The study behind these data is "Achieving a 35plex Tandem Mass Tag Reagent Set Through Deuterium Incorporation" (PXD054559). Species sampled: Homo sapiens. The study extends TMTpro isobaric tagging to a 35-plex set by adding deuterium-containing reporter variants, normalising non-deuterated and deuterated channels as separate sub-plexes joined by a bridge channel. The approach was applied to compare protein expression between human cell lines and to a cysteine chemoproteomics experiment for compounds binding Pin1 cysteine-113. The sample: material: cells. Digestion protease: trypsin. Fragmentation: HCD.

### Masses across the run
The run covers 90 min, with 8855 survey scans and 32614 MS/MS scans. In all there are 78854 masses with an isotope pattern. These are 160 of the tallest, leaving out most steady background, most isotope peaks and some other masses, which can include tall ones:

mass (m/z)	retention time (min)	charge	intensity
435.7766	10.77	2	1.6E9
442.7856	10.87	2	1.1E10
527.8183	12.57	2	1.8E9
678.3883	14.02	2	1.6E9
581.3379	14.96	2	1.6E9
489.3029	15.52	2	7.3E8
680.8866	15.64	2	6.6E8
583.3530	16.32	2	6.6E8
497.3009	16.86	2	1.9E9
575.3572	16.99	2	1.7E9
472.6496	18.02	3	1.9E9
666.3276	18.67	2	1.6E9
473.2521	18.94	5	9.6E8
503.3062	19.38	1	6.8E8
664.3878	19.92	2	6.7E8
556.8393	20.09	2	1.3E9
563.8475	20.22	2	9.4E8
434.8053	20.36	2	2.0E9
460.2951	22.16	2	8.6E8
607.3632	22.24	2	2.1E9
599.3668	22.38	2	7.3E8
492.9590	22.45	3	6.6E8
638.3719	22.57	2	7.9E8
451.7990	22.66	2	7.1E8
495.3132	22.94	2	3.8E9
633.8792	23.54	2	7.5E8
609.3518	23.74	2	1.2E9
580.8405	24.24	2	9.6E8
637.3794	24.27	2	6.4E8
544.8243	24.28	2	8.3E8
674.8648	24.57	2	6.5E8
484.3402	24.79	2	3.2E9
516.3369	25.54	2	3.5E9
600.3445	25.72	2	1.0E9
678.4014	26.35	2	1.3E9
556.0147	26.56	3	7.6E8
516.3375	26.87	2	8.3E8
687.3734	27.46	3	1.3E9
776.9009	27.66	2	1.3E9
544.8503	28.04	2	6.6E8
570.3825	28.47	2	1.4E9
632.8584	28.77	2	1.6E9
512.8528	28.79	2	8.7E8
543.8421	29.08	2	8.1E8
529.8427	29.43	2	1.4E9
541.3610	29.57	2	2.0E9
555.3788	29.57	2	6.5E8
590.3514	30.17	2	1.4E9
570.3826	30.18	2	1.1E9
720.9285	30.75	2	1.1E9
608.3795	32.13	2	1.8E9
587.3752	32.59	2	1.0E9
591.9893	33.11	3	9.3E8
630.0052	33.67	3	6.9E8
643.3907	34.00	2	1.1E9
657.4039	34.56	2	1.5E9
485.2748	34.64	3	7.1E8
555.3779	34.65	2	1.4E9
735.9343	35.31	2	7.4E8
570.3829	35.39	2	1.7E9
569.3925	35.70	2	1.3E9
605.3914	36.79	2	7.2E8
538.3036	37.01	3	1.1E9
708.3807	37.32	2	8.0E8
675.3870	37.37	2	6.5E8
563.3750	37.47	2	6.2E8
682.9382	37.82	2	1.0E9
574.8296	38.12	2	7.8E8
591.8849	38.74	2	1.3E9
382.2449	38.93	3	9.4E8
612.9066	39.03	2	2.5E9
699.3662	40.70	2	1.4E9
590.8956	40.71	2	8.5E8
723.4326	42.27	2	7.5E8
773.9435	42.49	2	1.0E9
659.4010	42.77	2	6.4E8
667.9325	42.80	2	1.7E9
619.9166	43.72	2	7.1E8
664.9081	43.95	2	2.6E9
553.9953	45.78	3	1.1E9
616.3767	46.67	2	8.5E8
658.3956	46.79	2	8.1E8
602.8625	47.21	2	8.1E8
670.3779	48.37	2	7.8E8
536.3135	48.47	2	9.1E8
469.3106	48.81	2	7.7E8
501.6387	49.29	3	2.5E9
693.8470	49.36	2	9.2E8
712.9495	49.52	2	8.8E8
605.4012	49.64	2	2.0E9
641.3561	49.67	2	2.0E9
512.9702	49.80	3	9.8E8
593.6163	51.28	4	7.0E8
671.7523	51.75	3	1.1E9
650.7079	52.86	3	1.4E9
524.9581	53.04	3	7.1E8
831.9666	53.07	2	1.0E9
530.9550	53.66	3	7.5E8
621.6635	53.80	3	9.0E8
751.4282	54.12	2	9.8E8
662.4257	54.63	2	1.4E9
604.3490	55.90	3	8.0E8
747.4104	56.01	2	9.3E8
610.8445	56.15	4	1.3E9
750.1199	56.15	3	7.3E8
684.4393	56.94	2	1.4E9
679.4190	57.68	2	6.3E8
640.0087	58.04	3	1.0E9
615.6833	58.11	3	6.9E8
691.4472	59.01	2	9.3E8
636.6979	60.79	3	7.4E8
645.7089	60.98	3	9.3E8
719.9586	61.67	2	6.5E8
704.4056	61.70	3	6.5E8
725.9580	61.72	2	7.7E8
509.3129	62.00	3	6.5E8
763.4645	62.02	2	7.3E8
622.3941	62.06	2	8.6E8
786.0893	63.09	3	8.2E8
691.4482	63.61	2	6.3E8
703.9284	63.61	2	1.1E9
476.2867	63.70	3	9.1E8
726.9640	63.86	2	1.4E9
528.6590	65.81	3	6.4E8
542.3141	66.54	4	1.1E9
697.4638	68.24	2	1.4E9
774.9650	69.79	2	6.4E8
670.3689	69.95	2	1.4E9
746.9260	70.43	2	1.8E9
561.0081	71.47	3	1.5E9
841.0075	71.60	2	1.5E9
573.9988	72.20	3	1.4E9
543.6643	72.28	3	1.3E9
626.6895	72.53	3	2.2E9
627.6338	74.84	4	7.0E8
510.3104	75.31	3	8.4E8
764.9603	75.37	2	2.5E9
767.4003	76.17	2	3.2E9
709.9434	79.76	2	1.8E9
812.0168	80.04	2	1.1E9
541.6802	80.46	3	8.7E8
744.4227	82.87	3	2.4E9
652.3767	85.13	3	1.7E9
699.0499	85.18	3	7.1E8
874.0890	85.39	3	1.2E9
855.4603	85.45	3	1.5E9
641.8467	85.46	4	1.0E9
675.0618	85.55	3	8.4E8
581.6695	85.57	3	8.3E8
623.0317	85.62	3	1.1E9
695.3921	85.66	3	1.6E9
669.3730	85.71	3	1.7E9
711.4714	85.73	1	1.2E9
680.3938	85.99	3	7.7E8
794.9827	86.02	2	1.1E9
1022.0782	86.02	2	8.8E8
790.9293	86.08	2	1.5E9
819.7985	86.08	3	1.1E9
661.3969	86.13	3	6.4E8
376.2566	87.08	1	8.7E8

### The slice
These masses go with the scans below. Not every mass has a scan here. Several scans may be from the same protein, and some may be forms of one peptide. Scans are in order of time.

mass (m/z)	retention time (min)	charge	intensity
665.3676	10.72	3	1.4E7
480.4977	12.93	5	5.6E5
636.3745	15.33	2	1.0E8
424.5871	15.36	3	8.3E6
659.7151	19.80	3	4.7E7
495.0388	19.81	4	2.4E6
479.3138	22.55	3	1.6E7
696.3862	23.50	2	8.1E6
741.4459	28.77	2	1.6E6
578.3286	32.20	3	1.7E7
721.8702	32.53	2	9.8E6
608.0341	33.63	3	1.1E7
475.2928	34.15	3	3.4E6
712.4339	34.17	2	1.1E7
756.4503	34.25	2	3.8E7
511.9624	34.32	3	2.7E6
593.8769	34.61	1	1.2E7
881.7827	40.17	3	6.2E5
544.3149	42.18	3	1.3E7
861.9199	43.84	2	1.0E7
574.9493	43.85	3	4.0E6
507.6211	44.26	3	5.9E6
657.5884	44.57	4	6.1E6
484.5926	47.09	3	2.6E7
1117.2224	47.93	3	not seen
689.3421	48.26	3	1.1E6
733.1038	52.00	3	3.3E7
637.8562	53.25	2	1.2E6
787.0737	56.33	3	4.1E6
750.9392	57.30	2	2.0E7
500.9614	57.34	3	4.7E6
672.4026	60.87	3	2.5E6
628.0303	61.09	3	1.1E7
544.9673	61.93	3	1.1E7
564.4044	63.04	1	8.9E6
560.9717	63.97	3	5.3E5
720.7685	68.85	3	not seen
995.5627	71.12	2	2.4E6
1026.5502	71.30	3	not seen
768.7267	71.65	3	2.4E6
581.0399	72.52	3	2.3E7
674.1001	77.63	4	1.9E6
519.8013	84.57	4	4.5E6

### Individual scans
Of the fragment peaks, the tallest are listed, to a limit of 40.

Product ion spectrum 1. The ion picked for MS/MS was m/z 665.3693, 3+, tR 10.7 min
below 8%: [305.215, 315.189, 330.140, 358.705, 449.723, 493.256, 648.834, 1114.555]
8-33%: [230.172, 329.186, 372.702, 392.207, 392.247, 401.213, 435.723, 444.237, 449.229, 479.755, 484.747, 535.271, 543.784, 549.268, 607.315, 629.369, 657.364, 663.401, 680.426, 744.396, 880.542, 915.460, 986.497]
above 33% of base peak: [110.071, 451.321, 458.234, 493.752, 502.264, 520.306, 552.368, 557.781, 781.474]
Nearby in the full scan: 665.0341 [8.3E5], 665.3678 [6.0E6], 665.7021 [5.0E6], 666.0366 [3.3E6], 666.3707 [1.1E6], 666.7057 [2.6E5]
Interpreted peaks: 451.321 (y1) | 552.368 (y2) | 680.426 (y3) | 781.474 (y4) | 880.542 (y5) | 392.247 (b1) | 520.306 (b2) | 657.364 (b3) | 329.186 (b3(2+)) | 744.396 (b4) | 372.702 (b4(2+)) | 401.213 (b5(2+)) | 915.460 (b6) | 458.234 (b6(2+)) | 986.497 (b7) | 493.752 (b7(2+)) | 1114.555 (b8) | 557.781 (b8(2+)) | 607.315 (b9(2+)) | 663.401 (y3-NH3) | 392.207 (b5-H2O(2+)) | 449.229 (b6-H2O(2+)) | 449.723 (b6-NH3(2+)) | 484.747 (b7-H2O(2+)) | 549.268 (b8-NH3(2+)) | 648.834 (b10-H2O(2+)) | 629.369 (a3) | 330.140 (internal SGNA) | 110.071 (immonium H) | 305.215 (whole tag)
ID: [TMTpro]-SQHSGNAQVTQTK[TMTpro]
Probability correct: 99%

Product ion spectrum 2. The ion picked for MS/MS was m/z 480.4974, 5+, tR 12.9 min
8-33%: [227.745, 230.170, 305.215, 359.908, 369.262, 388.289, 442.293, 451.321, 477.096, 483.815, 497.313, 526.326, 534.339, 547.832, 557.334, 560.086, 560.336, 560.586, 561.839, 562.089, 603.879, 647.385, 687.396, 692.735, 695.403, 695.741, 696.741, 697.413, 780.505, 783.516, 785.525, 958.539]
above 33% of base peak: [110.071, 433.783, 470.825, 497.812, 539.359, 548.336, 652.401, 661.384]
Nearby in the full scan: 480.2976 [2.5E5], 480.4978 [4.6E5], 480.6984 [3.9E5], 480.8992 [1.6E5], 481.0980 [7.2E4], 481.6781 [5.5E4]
Interpreted peaks: 451.321 (y1) | 470.825 (y3(2+)) | 539.359 (y4(2+)) | 359.908 (y4(3+)) | 603.879 (y5(2+)) | 652.401 (y6(2+)) | 369.262 (b1(2+)) | 433.783 (b2(2+)) | 497.812 (b3(2+)) | 548.336 (b4(2+)) | 661.384 (b6(2+)) | 477.096 (parent-NH3(5+)) | 110.071 (immonium H) | 305.215 (whole tag)
ID: [TMTpro]-K[TMTpro]EQTPEHGK[TMTpro]K[TMTpro]
Probability correct: 99%

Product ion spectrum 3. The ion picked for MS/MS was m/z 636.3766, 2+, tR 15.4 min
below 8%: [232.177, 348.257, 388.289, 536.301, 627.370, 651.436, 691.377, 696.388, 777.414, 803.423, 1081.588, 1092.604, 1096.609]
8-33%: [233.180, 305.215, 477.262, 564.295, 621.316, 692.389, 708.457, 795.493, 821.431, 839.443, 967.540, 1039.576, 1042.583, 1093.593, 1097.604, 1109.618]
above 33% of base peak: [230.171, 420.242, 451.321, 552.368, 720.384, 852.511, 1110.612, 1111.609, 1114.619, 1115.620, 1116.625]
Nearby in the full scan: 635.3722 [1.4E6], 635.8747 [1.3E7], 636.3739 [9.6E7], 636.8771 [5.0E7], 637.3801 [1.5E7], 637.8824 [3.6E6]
Interpreted peaks: 451.321 (y1) | 552.368 (y2) | 651.436 (y3) | 708.457 (y4) | 795.493 (y5) | 852.511 (y6) | 420.242 (b1) | 477.262 (b2) | 564.295 (b3) | 621.316 (b4) | 720.384 (b5) | 821.431 (b6) | 803.423 (b6-H2O) | 536.301 (a3) | 692.389 (a5) | 627.370 (parent-H2O(2+)) | 305.215 (whole tag)
ID: [TMTpro]-DGSGVTK[TMTpro]
Probability correct: 99%

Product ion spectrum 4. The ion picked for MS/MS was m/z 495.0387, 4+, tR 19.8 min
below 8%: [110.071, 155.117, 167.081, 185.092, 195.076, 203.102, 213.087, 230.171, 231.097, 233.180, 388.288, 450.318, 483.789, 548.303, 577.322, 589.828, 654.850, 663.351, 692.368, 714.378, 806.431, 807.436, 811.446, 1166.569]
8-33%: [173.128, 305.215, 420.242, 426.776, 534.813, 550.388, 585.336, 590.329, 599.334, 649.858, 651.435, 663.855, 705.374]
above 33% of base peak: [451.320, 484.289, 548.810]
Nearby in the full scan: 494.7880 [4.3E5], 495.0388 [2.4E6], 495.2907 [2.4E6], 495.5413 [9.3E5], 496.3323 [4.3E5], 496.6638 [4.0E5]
Interpreted peaks: 451.320 (y1) | 550.388 (y2) | 651.435 (y3) | 420.242 (b1) | 426.776 (b2(2+)) | 484.289 (b3(2+)) | 548.810 (b4(2+)) | 599.334 (b5(2+)) | 663.855 (b6(2+)) | 714.378 (b7(2+)) | 590.329 (b5-H2O(2+)) | 654.850 (b6-H2O(2+)) | 705.374 (b7-H2O(2+)) | 203.102 (internal ET-CO) | 213.087 (internal ET-H2O) | 231.097 (internal ET) | 305.215 (whole tag)
ID: [TMTpro]-DK[TMTpro]DETETVK[TMTpro]
Probability correct: 99%

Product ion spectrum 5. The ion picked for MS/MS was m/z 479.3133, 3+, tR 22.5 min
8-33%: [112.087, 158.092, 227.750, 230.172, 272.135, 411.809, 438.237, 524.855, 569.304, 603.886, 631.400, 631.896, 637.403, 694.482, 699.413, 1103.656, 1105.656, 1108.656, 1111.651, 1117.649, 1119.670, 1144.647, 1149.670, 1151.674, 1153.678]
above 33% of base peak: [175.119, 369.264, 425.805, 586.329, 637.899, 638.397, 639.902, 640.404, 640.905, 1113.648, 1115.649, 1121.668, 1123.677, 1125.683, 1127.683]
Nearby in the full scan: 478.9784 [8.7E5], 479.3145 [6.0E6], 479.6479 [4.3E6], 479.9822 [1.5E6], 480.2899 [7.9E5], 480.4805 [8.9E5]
Interpreted peaks: 175.119 (y1) | 586.329 (y5) | 699.413 (y6) | 369.264 (b1(2+)) | 425.805 (b2(2+)) | 524.855 (b4(2+)) | 631.400 (b6(2+)) | 158.092 (y1-NH3) | 272.135 (y2-NH3) | 569.304 (y5-NH3) | 112.087 (immonium R-NH3)
ID: [TMTpro]-K[TMTpro]IPTVNR
Probability correct: 98%

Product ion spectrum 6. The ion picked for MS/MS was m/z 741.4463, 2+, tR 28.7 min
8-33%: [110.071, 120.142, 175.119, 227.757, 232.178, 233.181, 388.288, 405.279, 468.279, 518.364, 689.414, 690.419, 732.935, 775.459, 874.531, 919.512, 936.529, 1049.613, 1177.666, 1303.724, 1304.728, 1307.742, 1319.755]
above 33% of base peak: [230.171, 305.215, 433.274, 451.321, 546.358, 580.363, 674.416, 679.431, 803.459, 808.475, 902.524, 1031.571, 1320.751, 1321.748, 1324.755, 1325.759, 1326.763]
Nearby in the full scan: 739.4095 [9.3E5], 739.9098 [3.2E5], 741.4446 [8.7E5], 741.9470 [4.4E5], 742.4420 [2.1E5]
Interpreted peaks: 451.321 (y1) | 580.363 (y2) | 679.431 (y3) | 808.475 (y4) | 936.529 (y5) | 1049.613 (y6) | 433.274 (b1) | 546.358 (b2) | 674.416 (b3) | 803.459 (b4) | 902.524 (b5) | 1031.571 (b6) | 919.512 (y5-NH3) | 405.279 (a1) | 518.364 (a2) | 775.459 (a4) | 874.531 (a5) | 732.935 (parent-NH3(2+)) | 305.215 (whole tag)
ID: [TMTpro]-QLQEVEK[TMTpro]
Probability correct: 99%

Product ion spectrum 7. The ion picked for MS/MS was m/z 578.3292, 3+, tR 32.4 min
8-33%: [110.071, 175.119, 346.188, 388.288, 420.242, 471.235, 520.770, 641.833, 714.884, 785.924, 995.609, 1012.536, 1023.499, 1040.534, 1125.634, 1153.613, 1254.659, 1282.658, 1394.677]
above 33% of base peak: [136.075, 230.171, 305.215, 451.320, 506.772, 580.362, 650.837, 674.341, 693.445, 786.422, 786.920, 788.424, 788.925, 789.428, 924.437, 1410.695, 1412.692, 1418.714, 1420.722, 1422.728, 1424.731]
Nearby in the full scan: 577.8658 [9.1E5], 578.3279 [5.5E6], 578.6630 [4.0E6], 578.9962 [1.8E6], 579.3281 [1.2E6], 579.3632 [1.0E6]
Interpreted peaks: 451.320 (y1) | 580.362 (y2) | 693.445 (y3) | 420.242 (b1) | 346.188 (b3(2+)) | 471.235 (b5(2+)) | 1040.534 (b6) | 520.770 (b6(2+)) | 1153.613 (b7) | 1282.658 (b8) | 641.833 (b8(2+)) | 674.341 (b3-NH3) | 924.437 (b5-NH3) | 1023.499 (b6-NH3) | 1012.536 (a6) | 1254.659 (a8) | 136.075 (immonium Y) | 305.215 (whole tag)
ID: [TMTpro]-DRDYSVLEK[TMTpro]
Probability correct: 99%

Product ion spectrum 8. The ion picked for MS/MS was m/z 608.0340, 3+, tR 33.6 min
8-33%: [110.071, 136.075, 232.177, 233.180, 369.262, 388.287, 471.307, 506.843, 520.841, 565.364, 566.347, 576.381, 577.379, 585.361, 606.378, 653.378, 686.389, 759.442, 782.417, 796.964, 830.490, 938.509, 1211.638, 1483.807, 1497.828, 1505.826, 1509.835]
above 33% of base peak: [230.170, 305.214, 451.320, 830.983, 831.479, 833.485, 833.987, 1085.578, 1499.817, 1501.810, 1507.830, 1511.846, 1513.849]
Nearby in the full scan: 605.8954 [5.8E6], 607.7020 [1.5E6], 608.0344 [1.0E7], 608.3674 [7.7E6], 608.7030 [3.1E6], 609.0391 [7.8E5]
Interpreted peaks: 451.320 (y1) | 566.347 (y2) | 653.378 (y3) | 782.417 (y4) | 938.509 (y6) | 1085.578 (y7) | 369.262 (b1(2+)) | 471.307 (b3(2+)) | 520.841 (b4(2+)) | 585.361 (b5(2+)) | 686.389 (b7(2+)) | 305.214 (whole tag)
ID: [TMTpro]-K[TMTpro]FGVESDK[TMTpro]
Probability correct: 99%

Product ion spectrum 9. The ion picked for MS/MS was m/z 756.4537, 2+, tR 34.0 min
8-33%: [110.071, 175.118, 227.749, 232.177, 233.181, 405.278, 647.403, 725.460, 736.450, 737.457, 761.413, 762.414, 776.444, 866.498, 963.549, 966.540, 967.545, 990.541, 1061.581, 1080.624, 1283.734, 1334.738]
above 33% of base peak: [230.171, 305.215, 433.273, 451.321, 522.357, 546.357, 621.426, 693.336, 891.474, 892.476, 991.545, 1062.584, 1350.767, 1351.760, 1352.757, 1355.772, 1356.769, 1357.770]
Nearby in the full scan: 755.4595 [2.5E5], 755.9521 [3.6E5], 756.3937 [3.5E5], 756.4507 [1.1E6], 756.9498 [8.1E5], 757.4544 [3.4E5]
Interpreted peaks: 451.321 (y1) | 522.357 (y2) | 621.426 (y3) | 736.450 (y4) | 966.540 (y6) | 433.273 (b1) | 546.357 (b2) | 647.403 (b3) | 776.444 (b4) | 891.474 (b5) | 990.541 (b6) | 1061.581 (b7) | 405.278 (a1) | 305.215 (whole tag)
ID: [TMTpro]-QLTEDVAK[TMTpro]
Probability correct: 90%

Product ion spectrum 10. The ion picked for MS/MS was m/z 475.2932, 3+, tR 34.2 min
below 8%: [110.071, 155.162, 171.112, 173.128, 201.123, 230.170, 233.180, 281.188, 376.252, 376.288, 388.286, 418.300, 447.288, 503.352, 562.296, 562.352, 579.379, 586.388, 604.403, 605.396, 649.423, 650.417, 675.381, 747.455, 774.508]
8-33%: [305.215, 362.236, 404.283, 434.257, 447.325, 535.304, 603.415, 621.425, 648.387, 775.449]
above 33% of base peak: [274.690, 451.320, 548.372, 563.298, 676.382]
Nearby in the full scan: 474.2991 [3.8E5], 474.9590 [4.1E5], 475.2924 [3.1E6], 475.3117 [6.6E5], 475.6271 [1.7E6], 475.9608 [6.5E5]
Interpreted peaks: 451.320 (y1) | 548.372 (y2) | 274.690 (y2(2+)) | 649.423 (y3) | 434.257 (b1) | 563.298 (b2) | 676.382 (b3) | 775.449 (b4) | 535.304 (a2) | 648.387 (a3) | 747.455 (a4) | 173.128 (internal VT-CO) | 201.123 (internal VT) | 305.215 (whole tag)
ID: [TMTpro]-EEIVTPK[TMTpro]
Probability correct: 98%

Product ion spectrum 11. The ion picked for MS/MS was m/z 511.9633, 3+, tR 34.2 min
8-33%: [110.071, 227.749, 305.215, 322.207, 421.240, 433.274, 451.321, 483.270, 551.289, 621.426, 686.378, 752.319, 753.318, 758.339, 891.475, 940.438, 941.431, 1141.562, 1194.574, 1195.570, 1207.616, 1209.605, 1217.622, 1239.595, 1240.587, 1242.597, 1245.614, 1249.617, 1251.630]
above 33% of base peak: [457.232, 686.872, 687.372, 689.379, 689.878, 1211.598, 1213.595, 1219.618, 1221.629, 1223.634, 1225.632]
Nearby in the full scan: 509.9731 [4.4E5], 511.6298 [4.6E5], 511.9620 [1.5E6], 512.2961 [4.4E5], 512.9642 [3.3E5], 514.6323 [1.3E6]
Interpreted peaks: 451.321 (y1) | 621.426 (y3) | 433.274 (b1) | 305.215 (whole tag)
ID: [TMTpro]-QLTEDVAK[TMTpro] with a sodium ion in place of a proton (+21.982 Da) (unlocalised)
Probability correct: 30%

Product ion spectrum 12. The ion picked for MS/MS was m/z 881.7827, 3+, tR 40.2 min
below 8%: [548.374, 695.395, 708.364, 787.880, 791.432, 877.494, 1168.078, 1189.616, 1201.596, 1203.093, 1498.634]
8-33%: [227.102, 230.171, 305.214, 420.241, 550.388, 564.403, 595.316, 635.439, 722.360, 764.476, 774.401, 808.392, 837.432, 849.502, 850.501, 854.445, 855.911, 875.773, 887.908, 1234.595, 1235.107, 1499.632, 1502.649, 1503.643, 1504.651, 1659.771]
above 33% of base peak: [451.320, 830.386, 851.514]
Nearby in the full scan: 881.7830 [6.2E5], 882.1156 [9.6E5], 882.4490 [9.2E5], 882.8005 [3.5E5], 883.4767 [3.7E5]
Interpreted peaks: 451.320 (y1) | 564.403 (y2) | 635.439 (y3) | 764.476 (y4) | 851.514 (y5) | 420.241 (b1) | 791.432 (b4) | 722.360 (b11(2+)) | 787.880 (b12(2+)) | 774.401 (b4-NH3) | 887.908 (b13-H2O(2+)) | 875.773 (parent-H2O(3+)) | 227.102 (internal PE) | 305.214 (whole tag)
ID: [TMTpro]-DNTRPGANSPEMW[Dioxidation]SEAIK[TMTpro]
Probability correct: 90%

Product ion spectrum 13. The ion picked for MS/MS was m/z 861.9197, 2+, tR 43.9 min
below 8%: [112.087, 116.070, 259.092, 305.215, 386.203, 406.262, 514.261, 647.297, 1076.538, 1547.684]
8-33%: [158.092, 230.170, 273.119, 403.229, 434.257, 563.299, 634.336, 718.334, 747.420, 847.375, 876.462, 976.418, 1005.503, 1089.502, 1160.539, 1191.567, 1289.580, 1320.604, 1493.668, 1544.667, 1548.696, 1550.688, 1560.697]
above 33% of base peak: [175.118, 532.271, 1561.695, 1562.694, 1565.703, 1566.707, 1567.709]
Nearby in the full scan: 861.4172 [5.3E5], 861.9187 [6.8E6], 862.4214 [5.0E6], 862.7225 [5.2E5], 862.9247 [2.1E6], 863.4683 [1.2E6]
Interpreted peaks: 175.118 (y1) | 403.229 (y3) | 532.271 (y4) | 647.297 (y5) | 718.334 (y6) | 847.375 (y7) | 976.418 (y8) | 1089.502 (y9) | 1160.539 (y10) | 1289.580 (y11) | 434.257 (b1) | 563.299 (b2) | 634.336 (b3) | 747.420 (b4) | 876.462 (b5) | 1005.503 (b6) | 1076.538 (b7) | 1191.567 (b8) | 1320.604 (b9) | 158.092 (y1-NH3) | 273.119 (y2-NH3) | 386.203 (y3-NH3) | 514.261 (y4-H2O) | 406.262 (a1) | 259.092 (internal EE) | 112.087 (immonium R-NH3) | 305.215 (whole tag)
ID: [TMTpro]-EEALEEADELDR
Probability correct: 99%

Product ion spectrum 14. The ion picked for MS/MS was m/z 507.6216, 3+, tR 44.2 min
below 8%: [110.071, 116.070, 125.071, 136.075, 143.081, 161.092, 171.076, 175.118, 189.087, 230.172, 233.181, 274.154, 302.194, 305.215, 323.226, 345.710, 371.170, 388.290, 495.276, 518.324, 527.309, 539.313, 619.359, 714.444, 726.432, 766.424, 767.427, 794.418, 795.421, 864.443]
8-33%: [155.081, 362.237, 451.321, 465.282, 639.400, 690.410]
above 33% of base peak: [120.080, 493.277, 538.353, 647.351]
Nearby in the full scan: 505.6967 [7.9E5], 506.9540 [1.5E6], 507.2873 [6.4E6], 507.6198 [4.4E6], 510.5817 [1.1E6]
Interpreted peaks: 451.321 (y1) | 538.353 (y2) | 639.400 (y3) | 726.432 (y4) | 362.237 (b1) | 493.277 (b2) | 647.351 (b4) | 794.418 (b5) | 465.282 (a2) | 619.359 (a4) | 766.424 (a5) | 155.081 (internal PG) | 161.092 (internal ST-CO) | 171.076 (internal ST-H2O) | 189.087 (internal ST) | 120.080 (immonium F) | 305.215 (whole tag) | 767.427 (a5 M+1) | 795.421 (b5 M+1)
ID: [TMTpro]-GMPGFSTSK[TMTpro] isolated at M+1
Probability correct: 90%

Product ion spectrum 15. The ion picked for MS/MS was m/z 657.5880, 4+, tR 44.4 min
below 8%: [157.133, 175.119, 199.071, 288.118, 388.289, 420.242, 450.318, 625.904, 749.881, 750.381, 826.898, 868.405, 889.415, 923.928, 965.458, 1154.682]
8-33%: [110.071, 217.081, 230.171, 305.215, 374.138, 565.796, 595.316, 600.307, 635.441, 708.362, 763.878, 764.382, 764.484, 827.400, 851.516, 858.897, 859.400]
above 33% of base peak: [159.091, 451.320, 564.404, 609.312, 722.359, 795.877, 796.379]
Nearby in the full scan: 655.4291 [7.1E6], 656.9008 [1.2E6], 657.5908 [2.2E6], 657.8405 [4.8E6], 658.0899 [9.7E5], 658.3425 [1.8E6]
Relative to scan 12, this peptide measures about 16.00 Da lighter. Recurring here: that scan's b1, b11(2+), y1, y2, y3, y4 and y5.
Interpreted peaks: 451.320 (y1) | 564.404 (y2) | 635.441 (y3) | 764.484 (y4) | 851.516 (y5) | 420.242 (b1) | 565.796 (b8(2+)) | 609.312 (b9(2+)) | 722.359 (b11(2+)) | 795.877 (b12(2+)) | 600.307 (b9-H2O(2+)) | 923.928 (b14-NH3(2+)) | 199.071 (internal SE-H2O) | 217.081 (internal SE) | 288.118 (internal SEA) | 374.138 (internal PEM[Oxidation]) | 159.091 (immonium W) | 305.215 (whole tag) | 796.379 (b12(2+) M+1)
ID: [TMTpro]-DNTRPGANSPEM[Oxidation]WSEAIK[TMTpro]
Probability correct: 99%

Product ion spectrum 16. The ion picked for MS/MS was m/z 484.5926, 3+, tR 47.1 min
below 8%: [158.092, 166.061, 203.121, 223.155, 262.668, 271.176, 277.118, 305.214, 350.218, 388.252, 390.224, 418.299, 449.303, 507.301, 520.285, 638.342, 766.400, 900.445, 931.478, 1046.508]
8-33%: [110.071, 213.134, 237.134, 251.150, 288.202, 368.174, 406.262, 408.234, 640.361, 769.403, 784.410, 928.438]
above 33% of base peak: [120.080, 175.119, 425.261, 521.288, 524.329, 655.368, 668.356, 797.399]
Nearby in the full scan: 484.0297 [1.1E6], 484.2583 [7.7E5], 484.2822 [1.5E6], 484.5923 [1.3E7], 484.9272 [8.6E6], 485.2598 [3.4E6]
Interpreted peaks: 175.119 (y1) | 288.202 (y2) | 425.261 (y3) | 213.134 (y3(2+)) | 524.329 (y4) | 262.668 (y4(2+)) | 655.368 (y5) | 784.410 (y6) | 931.478 (y7) | 1046.508 (y8) | 406.262 (b1) | 521.288 (b2) | 668.356 (b3) | 797.399 (b4) | 928.438 (b5) | 158.092 (y1-NH3) | 271.176 (y2-NH3) | 408.234 (y3-NH3) | 507.301 (y4-NH3) | 638.342 (y5-NH3) | 766.400 (y6-H2O) | 640.361 (a3) | 769.403 (a4) | 900.445 (a5) | 223.155 (internal HL-CO) | 237.134 (internal VH) | 251.150 (internal HL) | 277.118 (internal FE) | 350.218 (internal VHL) | 368.174 (internal MVH) | 110.071 (immonium H) | 120.080 (immonium F) | 305.214 (whole tag)
ID: [TMTpro]-TDFEMVHLR
Probability correct: 99%

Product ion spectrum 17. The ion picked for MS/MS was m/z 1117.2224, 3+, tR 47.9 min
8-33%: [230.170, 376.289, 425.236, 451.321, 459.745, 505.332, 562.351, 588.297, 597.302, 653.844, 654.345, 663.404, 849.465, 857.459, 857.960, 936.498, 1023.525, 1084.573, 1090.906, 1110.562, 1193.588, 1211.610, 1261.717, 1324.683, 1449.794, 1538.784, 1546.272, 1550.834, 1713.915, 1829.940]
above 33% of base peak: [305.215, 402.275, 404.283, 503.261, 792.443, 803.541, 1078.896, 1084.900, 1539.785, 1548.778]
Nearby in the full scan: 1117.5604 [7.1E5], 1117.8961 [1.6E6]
Interpreted peaks: 451.321 (y1) | 803.541 (y4) | 402.275 (y4(2+)) | 1084.573 (y7) | 404.283 (b1) | 505.332 (b2) | 562.351 (b3) | 663.404 (b4) | 792.443 (b5) | 849.465 (b6) | 936.498 (b7) | 1023.525 (b8) | 1110.562 (b9) | 1211.610 (b10) | 1324.683 (b11) | 1538.784 (b13) | 1261.717 (y10-H3PO4) | 1449.794 (y12-H3PO4) | 1550.834 (y13-H3PO4) | 1713.915 (y14-H3PO4) | 857.459 (y14-H3PO4(2+)) | 1193.588 (b10-H2O) | 376.289 (a1) | 305.215 (whole tag) | 857.960 (y14-H3PO4(2+) M+1) | 1539.785 (b13 M+1)
ID: [TMTpro]-VTGTEGSSSTLVDYTSTSSTGGS[Phospho]PVRK[TMTpro]
Probability correct: 90%

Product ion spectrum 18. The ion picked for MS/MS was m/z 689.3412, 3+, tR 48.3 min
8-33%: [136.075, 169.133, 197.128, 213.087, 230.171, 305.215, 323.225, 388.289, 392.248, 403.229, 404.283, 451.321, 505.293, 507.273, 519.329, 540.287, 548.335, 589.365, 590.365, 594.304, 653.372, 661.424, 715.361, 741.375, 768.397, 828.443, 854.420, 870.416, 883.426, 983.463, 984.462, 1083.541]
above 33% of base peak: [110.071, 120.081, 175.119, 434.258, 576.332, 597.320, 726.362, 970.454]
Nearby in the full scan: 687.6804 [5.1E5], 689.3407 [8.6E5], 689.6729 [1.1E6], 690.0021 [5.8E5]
Interpreted peaks: 175.119 (y1) | 403.229 (y3) | 540.287 (y4) | 653.372 (y5) | 768.397 (y6) | 883.426 (y7) | 970.454 (y8) | 1083.541 (y9) | 434.258 (b1) | 597.320 (b2) | 726.362 (b3) | 854.420 (b4) | 983.463 (b5) | 110.071 (immonium H) | 136.075 (immonium Y) | 305.215 (whole tag) | 984.462 (b5 M+1)
ID: [TMTpro]-EYEQELSDDLHVER
Probability correct: 99%

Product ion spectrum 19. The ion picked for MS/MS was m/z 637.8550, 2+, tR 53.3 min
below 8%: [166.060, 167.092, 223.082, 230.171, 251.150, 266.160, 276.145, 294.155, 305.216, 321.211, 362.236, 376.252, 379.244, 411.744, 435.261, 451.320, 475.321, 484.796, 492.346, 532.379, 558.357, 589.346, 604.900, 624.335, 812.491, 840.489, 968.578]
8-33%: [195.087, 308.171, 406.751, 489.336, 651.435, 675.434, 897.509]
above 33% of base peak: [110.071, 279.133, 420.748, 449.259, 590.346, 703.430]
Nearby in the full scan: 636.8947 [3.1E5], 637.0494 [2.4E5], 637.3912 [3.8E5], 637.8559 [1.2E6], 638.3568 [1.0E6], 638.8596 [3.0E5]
Interpreted peaks: 279.133 (y2) | 362.236 (b1) | 475.321 (b2) | 590.346 (b3) | 703.430 (b4) | 840.489 (b5) | 420.748 (b5(2+)) | 897.509 (b6) | 449.259 (b6(2+)) | 411.744 (b5-H2O(2+)) | 675.434 (a4) | 812.491 (a5) | 167.092 (internal HG-CO) | 195.087 (internal HG) | 251.150 (internal IH) | 294.155 (internal HGV) | 308.171 (internal IHG) | 110.071 (immonium H) | 305.216 (whole tag)
ID: [TMTpro]-GIDIHGVPY
Probability correct: 99%

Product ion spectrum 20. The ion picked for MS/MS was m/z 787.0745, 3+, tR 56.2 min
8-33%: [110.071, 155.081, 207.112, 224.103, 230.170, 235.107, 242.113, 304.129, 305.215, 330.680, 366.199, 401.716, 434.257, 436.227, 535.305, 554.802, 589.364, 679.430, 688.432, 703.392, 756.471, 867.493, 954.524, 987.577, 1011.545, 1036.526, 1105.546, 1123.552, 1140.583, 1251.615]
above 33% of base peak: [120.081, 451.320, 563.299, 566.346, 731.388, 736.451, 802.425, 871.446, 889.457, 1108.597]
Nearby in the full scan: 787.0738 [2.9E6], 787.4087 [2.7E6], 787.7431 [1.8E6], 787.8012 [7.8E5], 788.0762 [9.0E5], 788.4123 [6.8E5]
Interpreted peaks: 451.320 (y1) | 566.346 (y2) | 679.430 (y3) | 736.451 (y4) | 867.493 (y5) | 954.524 (y6) | 1011.545 (y7) | 1108.597 (y8) | 554.802 (y8(2+)) | 434.257 (b1) | 563.299 (b2) | 731.388 (b4) | 802.425 (b5) | 889.457 (b6) | 1036.526 (b7) | 1123.552 (b8) | 1251.615 (b9) | 871.446 (b6-H2O) | 1105.546 (b8-H2O) | 535.305 (a2) | 703.392 (a4) | 155.081 (internal PG) | 207.112 (internal SF-CO) | 224.103 (internal PGS-H2O) | 235.107 (internal SF) | 242.113 (internal PGS) | 120.081 (immonium F) | 305.215 (whole tag)
ID: [TMTpro]-EEPAASFSQPGSMGLDK[TMTpro]
Probability correct: 99%

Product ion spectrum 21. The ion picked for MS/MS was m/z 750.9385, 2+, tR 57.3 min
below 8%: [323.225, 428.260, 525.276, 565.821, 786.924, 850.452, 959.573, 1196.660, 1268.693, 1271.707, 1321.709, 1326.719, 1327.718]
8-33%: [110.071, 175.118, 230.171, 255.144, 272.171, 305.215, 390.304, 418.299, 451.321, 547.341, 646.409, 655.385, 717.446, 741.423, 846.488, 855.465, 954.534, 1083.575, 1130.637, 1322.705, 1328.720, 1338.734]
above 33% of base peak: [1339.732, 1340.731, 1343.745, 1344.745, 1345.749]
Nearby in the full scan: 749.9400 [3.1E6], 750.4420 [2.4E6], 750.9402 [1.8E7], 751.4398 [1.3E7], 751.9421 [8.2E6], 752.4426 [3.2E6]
Interpreted peaks: 175.118 (y1) | 272.171 (y2) | 428.260 (y4) | 655.385 (y6) | 855.465 (y8) | 954.534 (y9) | 1083.575 (y10) | 418.299 (b1) | 547.341 (b2) | 646.409 (b3) | 717.446 (b4) | 846.488 (b5) | 959.573 (b6) | 1130.637 (b8) | 255.144 (y2-NH3) | 525.276 (y5-NH3) | 390.304 (a1) | 305.215 (whole tag)
ID: [TMTpro]-LEVAELNGVPR
Probability correct: 99%

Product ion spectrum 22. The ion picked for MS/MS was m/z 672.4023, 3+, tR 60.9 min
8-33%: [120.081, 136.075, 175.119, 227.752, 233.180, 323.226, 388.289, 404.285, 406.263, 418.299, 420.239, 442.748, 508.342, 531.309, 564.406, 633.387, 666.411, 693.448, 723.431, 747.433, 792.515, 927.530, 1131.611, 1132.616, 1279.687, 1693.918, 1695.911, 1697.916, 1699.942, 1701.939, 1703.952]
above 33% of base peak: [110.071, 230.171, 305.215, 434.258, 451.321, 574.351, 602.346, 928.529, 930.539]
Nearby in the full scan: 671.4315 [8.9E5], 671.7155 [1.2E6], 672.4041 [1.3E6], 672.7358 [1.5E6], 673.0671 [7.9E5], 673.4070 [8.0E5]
Interpreted peaks: 451.321 (y1) | 508.342 (y2) | 666.411 (y4) | 723.431 (y5) | 927.530 (y7) | 1131.611 (y9) | 120.081 (immonium F) | 305.215 (whole tag) | 1132.616 (y9 M+1)
ID: [TMTpro]-K[TMTpro]FGFGFGGTGK[TMTpro]
Probability correct: 99%

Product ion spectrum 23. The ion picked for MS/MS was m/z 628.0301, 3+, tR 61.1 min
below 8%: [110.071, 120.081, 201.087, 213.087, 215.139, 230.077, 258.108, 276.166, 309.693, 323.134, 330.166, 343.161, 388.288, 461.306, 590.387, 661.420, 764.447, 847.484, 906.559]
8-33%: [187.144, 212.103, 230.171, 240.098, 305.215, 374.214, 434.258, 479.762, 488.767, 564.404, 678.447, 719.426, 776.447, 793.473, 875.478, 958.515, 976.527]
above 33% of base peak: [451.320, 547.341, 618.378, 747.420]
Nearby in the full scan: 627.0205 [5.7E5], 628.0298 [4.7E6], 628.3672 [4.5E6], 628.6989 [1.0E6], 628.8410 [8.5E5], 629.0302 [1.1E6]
Interpreted peaks: 451.320 (y1) | 564.404 (y2) | 678.447 (y3) | 793.473 (y4) | 906.559 (y5) | 434.258 (b1) | 547.341 (b2) | 618.378 (b3) | 747.420 (b4) | 875.478 (b5) | 976.527 (b6) | 661.420 (y3-NH3) | 776.447 (y4-NH3) | 958.515 (b6-H2O) | 590.387 (a3) | 719.426 (a4) | 847.484 (a5) | 187.144 (internal TL-CO) | 201.087 (internal AE) | 215.139 (internal TL) | 230.077 (internal N[Deamidated]N) | 240.098 (internal EQ-H2O) | 258.108 (internal EQ) | 330.166 (internal TLN[Deamidated]) | 343.161 (internal LN[Deamidated]N) | 305.215 (whole tag)
ID: [TMTpro]-ELAEQTLN[Deamidated]NIK[TMTpro]
Probability correct: 98%

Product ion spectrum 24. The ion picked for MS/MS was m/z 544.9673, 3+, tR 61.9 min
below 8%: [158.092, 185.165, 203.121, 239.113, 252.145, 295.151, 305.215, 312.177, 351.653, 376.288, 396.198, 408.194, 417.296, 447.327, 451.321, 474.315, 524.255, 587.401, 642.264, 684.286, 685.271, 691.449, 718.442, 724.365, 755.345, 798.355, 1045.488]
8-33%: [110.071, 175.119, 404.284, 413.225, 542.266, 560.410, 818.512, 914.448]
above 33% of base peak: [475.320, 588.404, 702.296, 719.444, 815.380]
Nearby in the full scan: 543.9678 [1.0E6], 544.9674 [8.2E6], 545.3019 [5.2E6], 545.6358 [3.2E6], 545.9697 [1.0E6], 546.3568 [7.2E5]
Interpreted peaks: 175.119 (y1) | 312.177 (y2) | 413.225 (y3) | 542.266 (y4) | 702.296 (y5) | 351.653 (y5(2+)) | 815.380 (y6) | 408.194 (y6(2+)) | 914.448 (y7) | 1045.488 (y8) | 404.284 (b1) | 475.320 (b2) | 588.404 (b3) | 719.444 (b4) | 818.512 (b5) | 158.092 (y1-NH3) | 295.151 (y2-NH3) | 396.198 (y3-NH3) | 524.255 (y4-H2O) | 684.286 (y5-H2O) | 685.271 (y5-NH3) | 798.355 (y6-NH3) | 376.288 (a1) | 447.327 (a2) | 560.410 (a3) | 691.449 (a4) | 239.113 (internal TH) | 110.071 (immonium H) | 305.215 (whole tag)
ID: [TMTpro]-VALMVLC[Carbamidomethyl]ETHR
Probability correct: 99%

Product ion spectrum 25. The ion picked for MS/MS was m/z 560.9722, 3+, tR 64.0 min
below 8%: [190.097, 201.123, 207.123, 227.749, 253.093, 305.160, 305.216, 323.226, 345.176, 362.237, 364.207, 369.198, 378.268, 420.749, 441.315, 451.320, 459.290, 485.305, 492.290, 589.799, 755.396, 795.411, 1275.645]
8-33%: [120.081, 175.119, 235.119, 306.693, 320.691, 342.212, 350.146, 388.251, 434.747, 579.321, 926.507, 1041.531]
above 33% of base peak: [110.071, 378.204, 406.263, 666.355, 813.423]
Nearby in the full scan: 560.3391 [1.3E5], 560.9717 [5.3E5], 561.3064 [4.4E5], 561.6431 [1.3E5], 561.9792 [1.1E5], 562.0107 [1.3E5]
Interpreted peaks: 175.119 (y1) | 492.290 (y4) | 579.321 (y5) | 666.355 (y6) | 813.423 (y7) | 926.507 (y8) | 1041.531 (y9) | 589.799 (y10(2+)) | 1275.645 (y11) | 406.263 (b1) | 320.691 (b3(2+)) | 755.396 (b4) | 378.204 (b4(2+)) | 434.747 (b5(2+)) | 305.160 (y2-NH3) | 795.411 (y7-H2O) | 485.305 (b2-H2O) | 369.198 (b4-H2O(2+)) | 378.268 (a1) | 207.123 (internal PH-CO) | 235.119 (internal PH) | 253.093 (internal HD) | 345.176 (internal SSGL) | 350.146 (internal PHD) | 110.071 (immonium H) | 120.081 (immonium F) | 305.216 (whole tag)
ID: [TMTpro]-TPHDLFSSGLFR
Probability correct: 99%

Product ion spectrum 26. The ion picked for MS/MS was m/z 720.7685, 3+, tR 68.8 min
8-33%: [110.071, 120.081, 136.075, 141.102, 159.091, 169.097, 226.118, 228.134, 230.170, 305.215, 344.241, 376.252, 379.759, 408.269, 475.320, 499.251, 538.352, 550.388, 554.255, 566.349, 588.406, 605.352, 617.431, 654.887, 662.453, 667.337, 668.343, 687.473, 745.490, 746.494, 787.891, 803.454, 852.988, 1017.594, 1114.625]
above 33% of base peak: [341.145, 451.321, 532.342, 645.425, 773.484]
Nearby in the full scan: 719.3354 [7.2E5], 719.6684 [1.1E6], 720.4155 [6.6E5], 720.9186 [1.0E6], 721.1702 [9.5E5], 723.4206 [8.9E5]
Interpreted peaks: 451.321 (y1) | 566.349 (y2) | 1017.594 (y7) | 475.320 (b2) | 588.406 (b3) | 687.473 (b4) | 305.215 (whole tag)
ID: [TMTpro]-GLLVAGASVAPSPAVDK[TMTpro]
Probability correct: 90%

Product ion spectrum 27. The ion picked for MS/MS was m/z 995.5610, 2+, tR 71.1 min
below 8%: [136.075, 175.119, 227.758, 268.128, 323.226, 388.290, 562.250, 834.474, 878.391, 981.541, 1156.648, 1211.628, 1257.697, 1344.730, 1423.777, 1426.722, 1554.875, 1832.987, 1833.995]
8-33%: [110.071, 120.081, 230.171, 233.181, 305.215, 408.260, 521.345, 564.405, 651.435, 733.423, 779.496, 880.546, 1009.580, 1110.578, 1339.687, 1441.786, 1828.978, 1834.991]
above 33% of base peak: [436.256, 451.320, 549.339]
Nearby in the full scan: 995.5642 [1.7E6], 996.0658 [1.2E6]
Interpreted peaks: 451.320 (y1) | 564.405 (y2) | 651.435 (y3) | 779.496 (y4) | 880.546 (y5) | 1009.580 (y6) | 1156.648 (y7) | 1257.697 (y8) | 1344.730 (y9) | 1441.786 (y10) | 1554.875 (y11) | 436.256 (b1) | 549.339 (b2) | 733.423 (b4) | 834.474 (b5) | 981.541 (b6) | 1110.578 (b7) | 1211.628 (b8) | 1339.687 (b9) | 1426.722 (b10) | 1423.777 (y10-H2O) | 408.260 (a1) | 521.345 (a2) | 562.250 (internal PSTFE) | 120.081 (immonium F) | 305.215 (whole tag)
ID: [TMTpro]-MLPSTFETQSLK[TMTpro]
Probability correct: 99%

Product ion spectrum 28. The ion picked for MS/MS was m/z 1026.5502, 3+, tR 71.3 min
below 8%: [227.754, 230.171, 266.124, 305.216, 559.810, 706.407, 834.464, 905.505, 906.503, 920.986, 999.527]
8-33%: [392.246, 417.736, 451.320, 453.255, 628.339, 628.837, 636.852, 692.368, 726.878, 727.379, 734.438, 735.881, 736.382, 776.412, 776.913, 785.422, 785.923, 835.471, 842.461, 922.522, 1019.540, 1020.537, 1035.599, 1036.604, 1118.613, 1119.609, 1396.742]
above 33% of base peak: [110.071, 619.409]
Interpreted peaks: 451.320 (y1) | 619.409 (y3) | 734.438 (y4) | 922.522 (y6) | 1035.599 (y7) | 392.246 (b1) | 706.407 (b4) | 834.464 (b5) | 905.505 (b6) | 1019.540 (b7) | 1118.613 (b8) | 628.339 (b9(2+)) | 692.368 (b10(2+)) | 735.881 (b11(2+)) | 785.422 (b12(2+)) | 726.878 (b11-H2O(2+)) | 776.412 (b12-H2O(2+)) | 776.913 (b12-NH3(2+)) | 266.124 (internal HQ) | 110.071 (immonium H) | 305.216 (whole tag) | 736.382 (b11(2+) M+1) | 785.923 (b12(2+) M+1) | 906.503 (b6 M+1) | 1020.537 (b7 M+1) | 1036.604 (y7 M+1) | 1119.609 (b8 M+1)
ID: [TMTpro]-SISNQANVHQSVISSWLSTDPAK[TMTpro]
Probability correct: 99%

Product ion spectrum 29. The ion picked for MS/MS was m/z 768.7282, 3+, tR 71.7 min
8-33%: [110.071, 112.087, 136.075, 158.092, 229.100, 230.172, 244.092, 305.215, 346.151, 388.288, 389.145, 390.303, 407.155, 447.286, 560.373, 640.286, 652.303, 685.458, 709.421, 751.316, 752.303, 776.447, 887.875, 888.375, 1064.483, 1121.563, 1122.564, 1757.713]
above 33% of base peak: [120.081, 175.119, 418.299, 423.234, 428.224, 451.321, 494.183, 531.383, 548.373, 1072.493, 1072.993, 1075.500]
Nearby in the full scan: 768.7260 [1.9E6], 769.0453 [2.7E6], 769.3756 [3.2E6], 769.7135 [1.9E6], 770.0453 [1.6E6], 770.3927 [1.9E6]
Interpreted peaks: 451.321 (y1) | 548.373 (y2) | 447.286 (b2) | 560.373 (b3) | 776.447 (b5) | 1121.563 (b8) | 120.081 (immonium F) | 305.215 (whole tag) | 1122.564 (b8 M+1)
ID: [TMTpro]-AAISETEDMPMFEPK[TMTpro]
Probability correct: 90%

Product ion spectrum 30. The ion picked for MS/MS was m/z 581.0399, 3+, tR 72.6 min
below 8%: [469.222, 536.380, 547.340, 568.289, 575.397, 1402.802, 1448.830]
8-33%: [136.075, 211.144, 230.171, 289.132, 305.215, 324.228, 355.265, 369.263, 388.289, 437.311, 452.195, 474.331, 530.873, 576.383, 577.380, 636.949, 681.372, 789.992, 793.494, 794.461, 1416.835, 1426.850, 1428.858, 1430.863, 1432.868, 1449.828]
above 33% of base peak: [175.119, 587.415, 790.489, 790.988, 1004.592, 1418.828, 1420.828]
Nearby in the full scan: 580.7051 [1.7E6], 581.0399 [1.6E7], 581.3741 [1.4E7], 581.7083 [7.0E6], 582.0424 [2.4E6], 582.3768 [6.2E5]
Interpreted peaks: 175.119 (y1) | 469.222 (y3) | 568.289 (y4) | 681.372 (y5) | 794.461 (y6) | 1004.592 (y8) | 369.263 (b1(2+)) | 474.331 (b3(2+)) | 530.873 (b4(2+)) | 587.415 (b5(2+)) | 636.949 (b6(2+)) | 289.132 (y2-NH3) | 452.195 (y3-NH3) | 324.228 (internal PLI) | 437.311 (internal PLIL) | 536.380 (internal PLILV) | 136.075 (immonium Y) | 305.215 (whole tag)
ID: [TMTpro]-K[TMTpro]PLILVYMR
Probability correct: 99%

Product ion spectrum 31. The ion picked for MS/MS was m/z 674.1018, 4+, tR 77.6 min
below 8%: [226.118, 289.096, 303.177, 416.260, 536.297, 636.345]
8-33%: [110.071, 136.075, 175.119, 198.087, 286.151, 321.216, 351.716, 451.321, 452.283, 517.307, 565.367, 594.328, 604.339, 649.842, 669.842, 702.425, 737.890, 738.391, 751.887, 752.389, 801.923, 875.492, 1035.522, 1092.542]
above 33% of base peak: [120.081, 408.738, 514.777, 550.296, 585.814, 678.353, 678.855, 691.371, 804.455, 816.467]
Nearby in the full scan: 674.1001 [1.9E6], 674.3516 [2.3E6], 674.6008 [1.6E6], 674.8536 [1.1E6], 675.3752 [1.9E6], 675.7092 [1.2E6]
Interpreted peaks: 175.119 (y1) | 303.177 (y2) | 416.260 (y3) | 517.307 (y4) | 604.339 (y5) | 691.371 (y6) | 804.455 (y7) | 875.492 (y8) | 1035.522 (y9) | 1092.542 (y10) | 669.842 (y12(2+)) | 452.283 (b1) | 565.367 (b2) | 702.425 (b3) | 351.716 (b3(2+)) | 816.467 (b4) | 408.738 (b4(2+)) | 514.777 (b6(2+)) | 550.296 (b7(2+)) | 585.814 (b8(2+)) | 649.842 (b9(2+)) | 678.353 (b10(2+)) | 751.887 (b11(2+)) | 286.151 (y2-NH3) | 289.096 (internal GC[Carbamidomethyl]A) | 110.071 (immonium H) | 120.081 (immonium F) | 678.855 (b10(2+) M+1) | 752.389 (b11(2+) M+1)
ID: [TMTpro]-FLHNPDAAQGFVGC[Carbamidomethyl]ALSSTIQR
Probability correct: 99%

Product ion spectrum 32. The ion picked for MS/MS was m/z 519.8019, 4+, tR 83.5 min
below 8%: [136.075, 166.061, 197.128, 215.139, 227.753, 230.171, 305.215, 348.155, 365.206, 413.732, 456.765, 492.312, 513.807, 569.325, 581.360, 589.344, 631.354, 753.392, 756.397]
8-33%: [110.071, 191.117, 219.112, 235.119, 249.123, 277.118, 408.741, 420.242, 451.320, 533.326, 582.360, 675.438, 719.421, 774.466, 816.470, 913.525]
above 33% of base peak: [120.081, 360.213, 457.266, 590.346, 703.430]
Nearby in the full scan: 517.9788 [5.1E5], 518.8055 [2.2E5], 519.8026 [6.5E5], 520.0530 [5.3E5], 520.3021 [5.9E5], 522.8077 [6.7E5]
Interpreted peaks: 451.320 (y1) | 582.360 (y2) | 719.421 (y3) | 360.213 (y3(2+)) | 816.470 (y4) | 408.741 (y4(2+)) | 913.525 (y5) | 457.266 (y5(2+)) | 513.807 (y6(2+)) | 420.242 (b1) | 533.326 (b2) | 590.346 (b3) | 703.430 (b4) | 774.466 (b5) | 569.325 (y7-H2O(2+)) | 675.438 (a4) | 191.117 (internal AF-CO) | 219.112 (internal AF) | 235.119 (internal PH) | 249.123 (internal FE-CO) | 277.118 (internal FE) | 348.155 (internal AFE) | 110.071 (immonium H) | 120.081 (immonium F) | 305.215 (whole tag)
ID: [TMTpro]-DLGLAFEIPPHMK[TMTpro]
Probability correct: 99%

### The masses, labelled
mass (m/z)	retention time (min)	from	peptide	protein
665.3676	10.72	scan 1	[TMTpro]-SQHSGNAQVTQTK[TMTpro]	DDX1
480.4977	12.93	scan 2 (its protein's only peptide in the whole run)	[TMTpro]-K[TMTpro]EQTPEHGK[TMTpro]K[TMTpro]	RSL1D1 (rests on one peptide)
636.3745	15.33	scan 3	[TMTpro]-DGSGVTK[TMTpro]	MCM6
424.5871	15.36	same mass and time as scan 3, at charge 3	[TMTpro]-DGSGVTK[TMTpro]	MCM6
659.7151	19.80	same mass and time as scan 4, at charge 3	[TMTpro]-DK[TMTpro]DETETVK[TMTpro]	PCM1
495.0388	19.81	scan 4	[TMTpro]-DK[TMTpro]DETETVK[TMTpro]	PCM1
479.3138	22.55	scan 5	[TMTpro]-K[TMTpro]IPTVNR	SUGP2
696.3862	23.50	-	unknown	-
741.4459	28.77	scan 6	[TMTpro]-QLQEVEK[TMTpro]	GON4L
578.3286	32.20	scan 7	[TMTpro]-DRDYSVLEK[TMTpro]	RBBP6
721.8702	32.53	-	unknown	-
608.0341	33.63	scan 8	[TMTpro]-K[TMTpro]FGVESDK[TMTpro]	PCM1
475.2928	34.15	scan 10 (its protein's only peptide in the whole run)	[TMTpro]-EEIVTPK[TMTpro]	CDK12 (rests on one peptide)
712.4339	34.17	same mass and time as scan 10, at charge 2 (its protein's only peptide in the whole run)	[TMTpro]-EEIVTPK[TMTpro]	CDK12 (rests on one peptide)
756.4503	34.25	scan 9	[TMTpro]-QLTEDVAK[TMTpro]	OTUD6B
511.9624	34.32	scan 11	[TMTpro]-QLTEDVAK[TMTpro] with a sodium ion in place of a proton (+21.982 Da); the site is not settled (only a guess)	OTUD6B, if the peptide is right
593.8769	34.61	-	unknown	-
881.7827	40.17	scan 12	[TMTpro]-DNTRPGANSPEMW[Dioxidation]SEAIK[TMTpro]	DDX1
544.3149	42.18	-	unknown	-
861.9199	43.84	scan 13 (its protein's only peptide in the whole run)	[TMTpro]-EEALEEADELDR	NOL12 (rests on one peptide)
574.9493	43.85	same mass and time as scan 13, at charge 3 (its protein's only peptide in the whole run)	[TMTpro]-EEALEEADELDR	NOL12 (rests on one peptide)
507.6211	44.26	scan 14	[TMTpro]-GMPGFSTSK[TMTpro] isolated at M+1	IVD
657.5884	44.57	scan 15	[TMTpro]-DNTRPGANSPEM[Oxidation]WSEAIK[TMTpro]	DDX1
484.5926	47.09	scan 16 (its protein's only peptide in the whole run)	[TMTpro]-TDFEMVHLR	RAB3GAP1 (rests on one peptide)
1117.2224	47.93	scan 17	[TMTpro]-VTGTEGSSSTLVDYTSTSSTGGS[Phospho]PVRK[TMTpro]	RBBP6
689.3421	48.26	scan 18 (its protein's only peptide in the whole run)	[TMTpro]-EYEQELSDDLHVER	MRPL55 (rests on one peptide)
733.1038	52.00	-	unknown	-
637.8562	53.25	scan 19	[TMTpro]-GIDIHGVPY	DDX1
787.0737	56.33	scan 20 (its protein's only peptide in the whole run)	[TMTpro]-EEPAASFSQPGSMGLDK[TMTpro]	MCFD2 (rests on one peptide)
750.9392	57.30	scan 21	[TMTpro]-LEVAELNGVPR	PKP2
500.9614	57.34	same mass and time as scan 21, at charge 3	[TMTpro]-LEVAELNGVPR	PKP2
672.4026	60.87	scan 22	[TMTpro]-K[TMTpro]FGFGFGGTGK[TMTpro]	DDX1
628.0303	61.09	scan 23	[TMTpro]-ELAEQTLN[Deamidated]NIK[TMTpro]	DDX1
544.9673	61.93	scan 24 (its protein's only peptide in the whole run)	[TMTpro]-VALMVLC[Carbamidomethyl]ETHR	EHMT2 (rests on one peptide)
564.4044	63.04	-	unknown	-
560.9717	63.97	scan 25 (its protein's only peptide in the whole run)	[TMTpro]-TPHDLFSSGLFR	MEGF8 (rests on one peptide)
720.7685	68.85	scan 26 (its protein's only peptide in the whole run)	[TMTpro]-GLLVAGASVAPSPAVDK[TMTpro]	KDM5C (rests on one peptide)
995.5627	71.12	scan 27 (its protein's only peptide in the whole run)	[TMTpro]-MLPSTFETQSLK[TMTpro]	LETM1 (rests on one peptide)
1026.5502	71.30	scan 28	[TMTpro]-SISNQANVHQSVISSWLSTDPAK[TMTpro]	NUP43
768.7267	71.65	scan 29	[TMTpro]-AAISETEDMPMFEPK[TMTpro]	GON4L
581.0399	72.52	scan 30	[TMTpro]-K[TMTpro]PLILVYMR	OTUD6B
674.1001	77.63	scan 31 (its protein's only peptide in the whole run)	[TMTpro]-FLHNPDAAQGFVGC[Carbamidomethyl]ALSSTIQR	SELENBP1 (rests on one peptide)
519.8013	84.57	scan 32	[TMTpro]-DLGLAFEIPPHMK[TMTpro]	DDX1

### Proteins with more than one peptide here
- Scans 1, 12, 15, 19, 22, 23 and 32: 6 peptides of ATP-dependent RNA helicase DDX1 (DDX1, Q92499). These scans cover residues 162-172, 211-223, 269-281, 297-307, 473-490 and 578-586 of its 740 residues.
- Scans 4 and 8: 2 peptides of Pericentriolar material 1 protein (PCM1, Q15154). These scans cover residues 51-58 and 1741-1749 of its 2024 residues.
- Scans 6 and 29: 2 peptides of GON-4-like protein (GON4L, Q3T8J9). These scans cover residues 310-324 and 663-669 of its 2241 residues.
- Scans 7 and 17: 2 peptides of E3 ubiquitin-protein ligase RBBP6 (RBBP6, Q7Z6E9). These scans cover residues 1255-1281 and 1405-1413 of its 1792 residues.
- Scans 9 and 30: 2 peptides of Deubiquitinase OTUD6B (OTUD6B, Q8N6M0). These scans cover residues 47-54 and 261-269 of its 293 residues. Scan 11 may belong here too.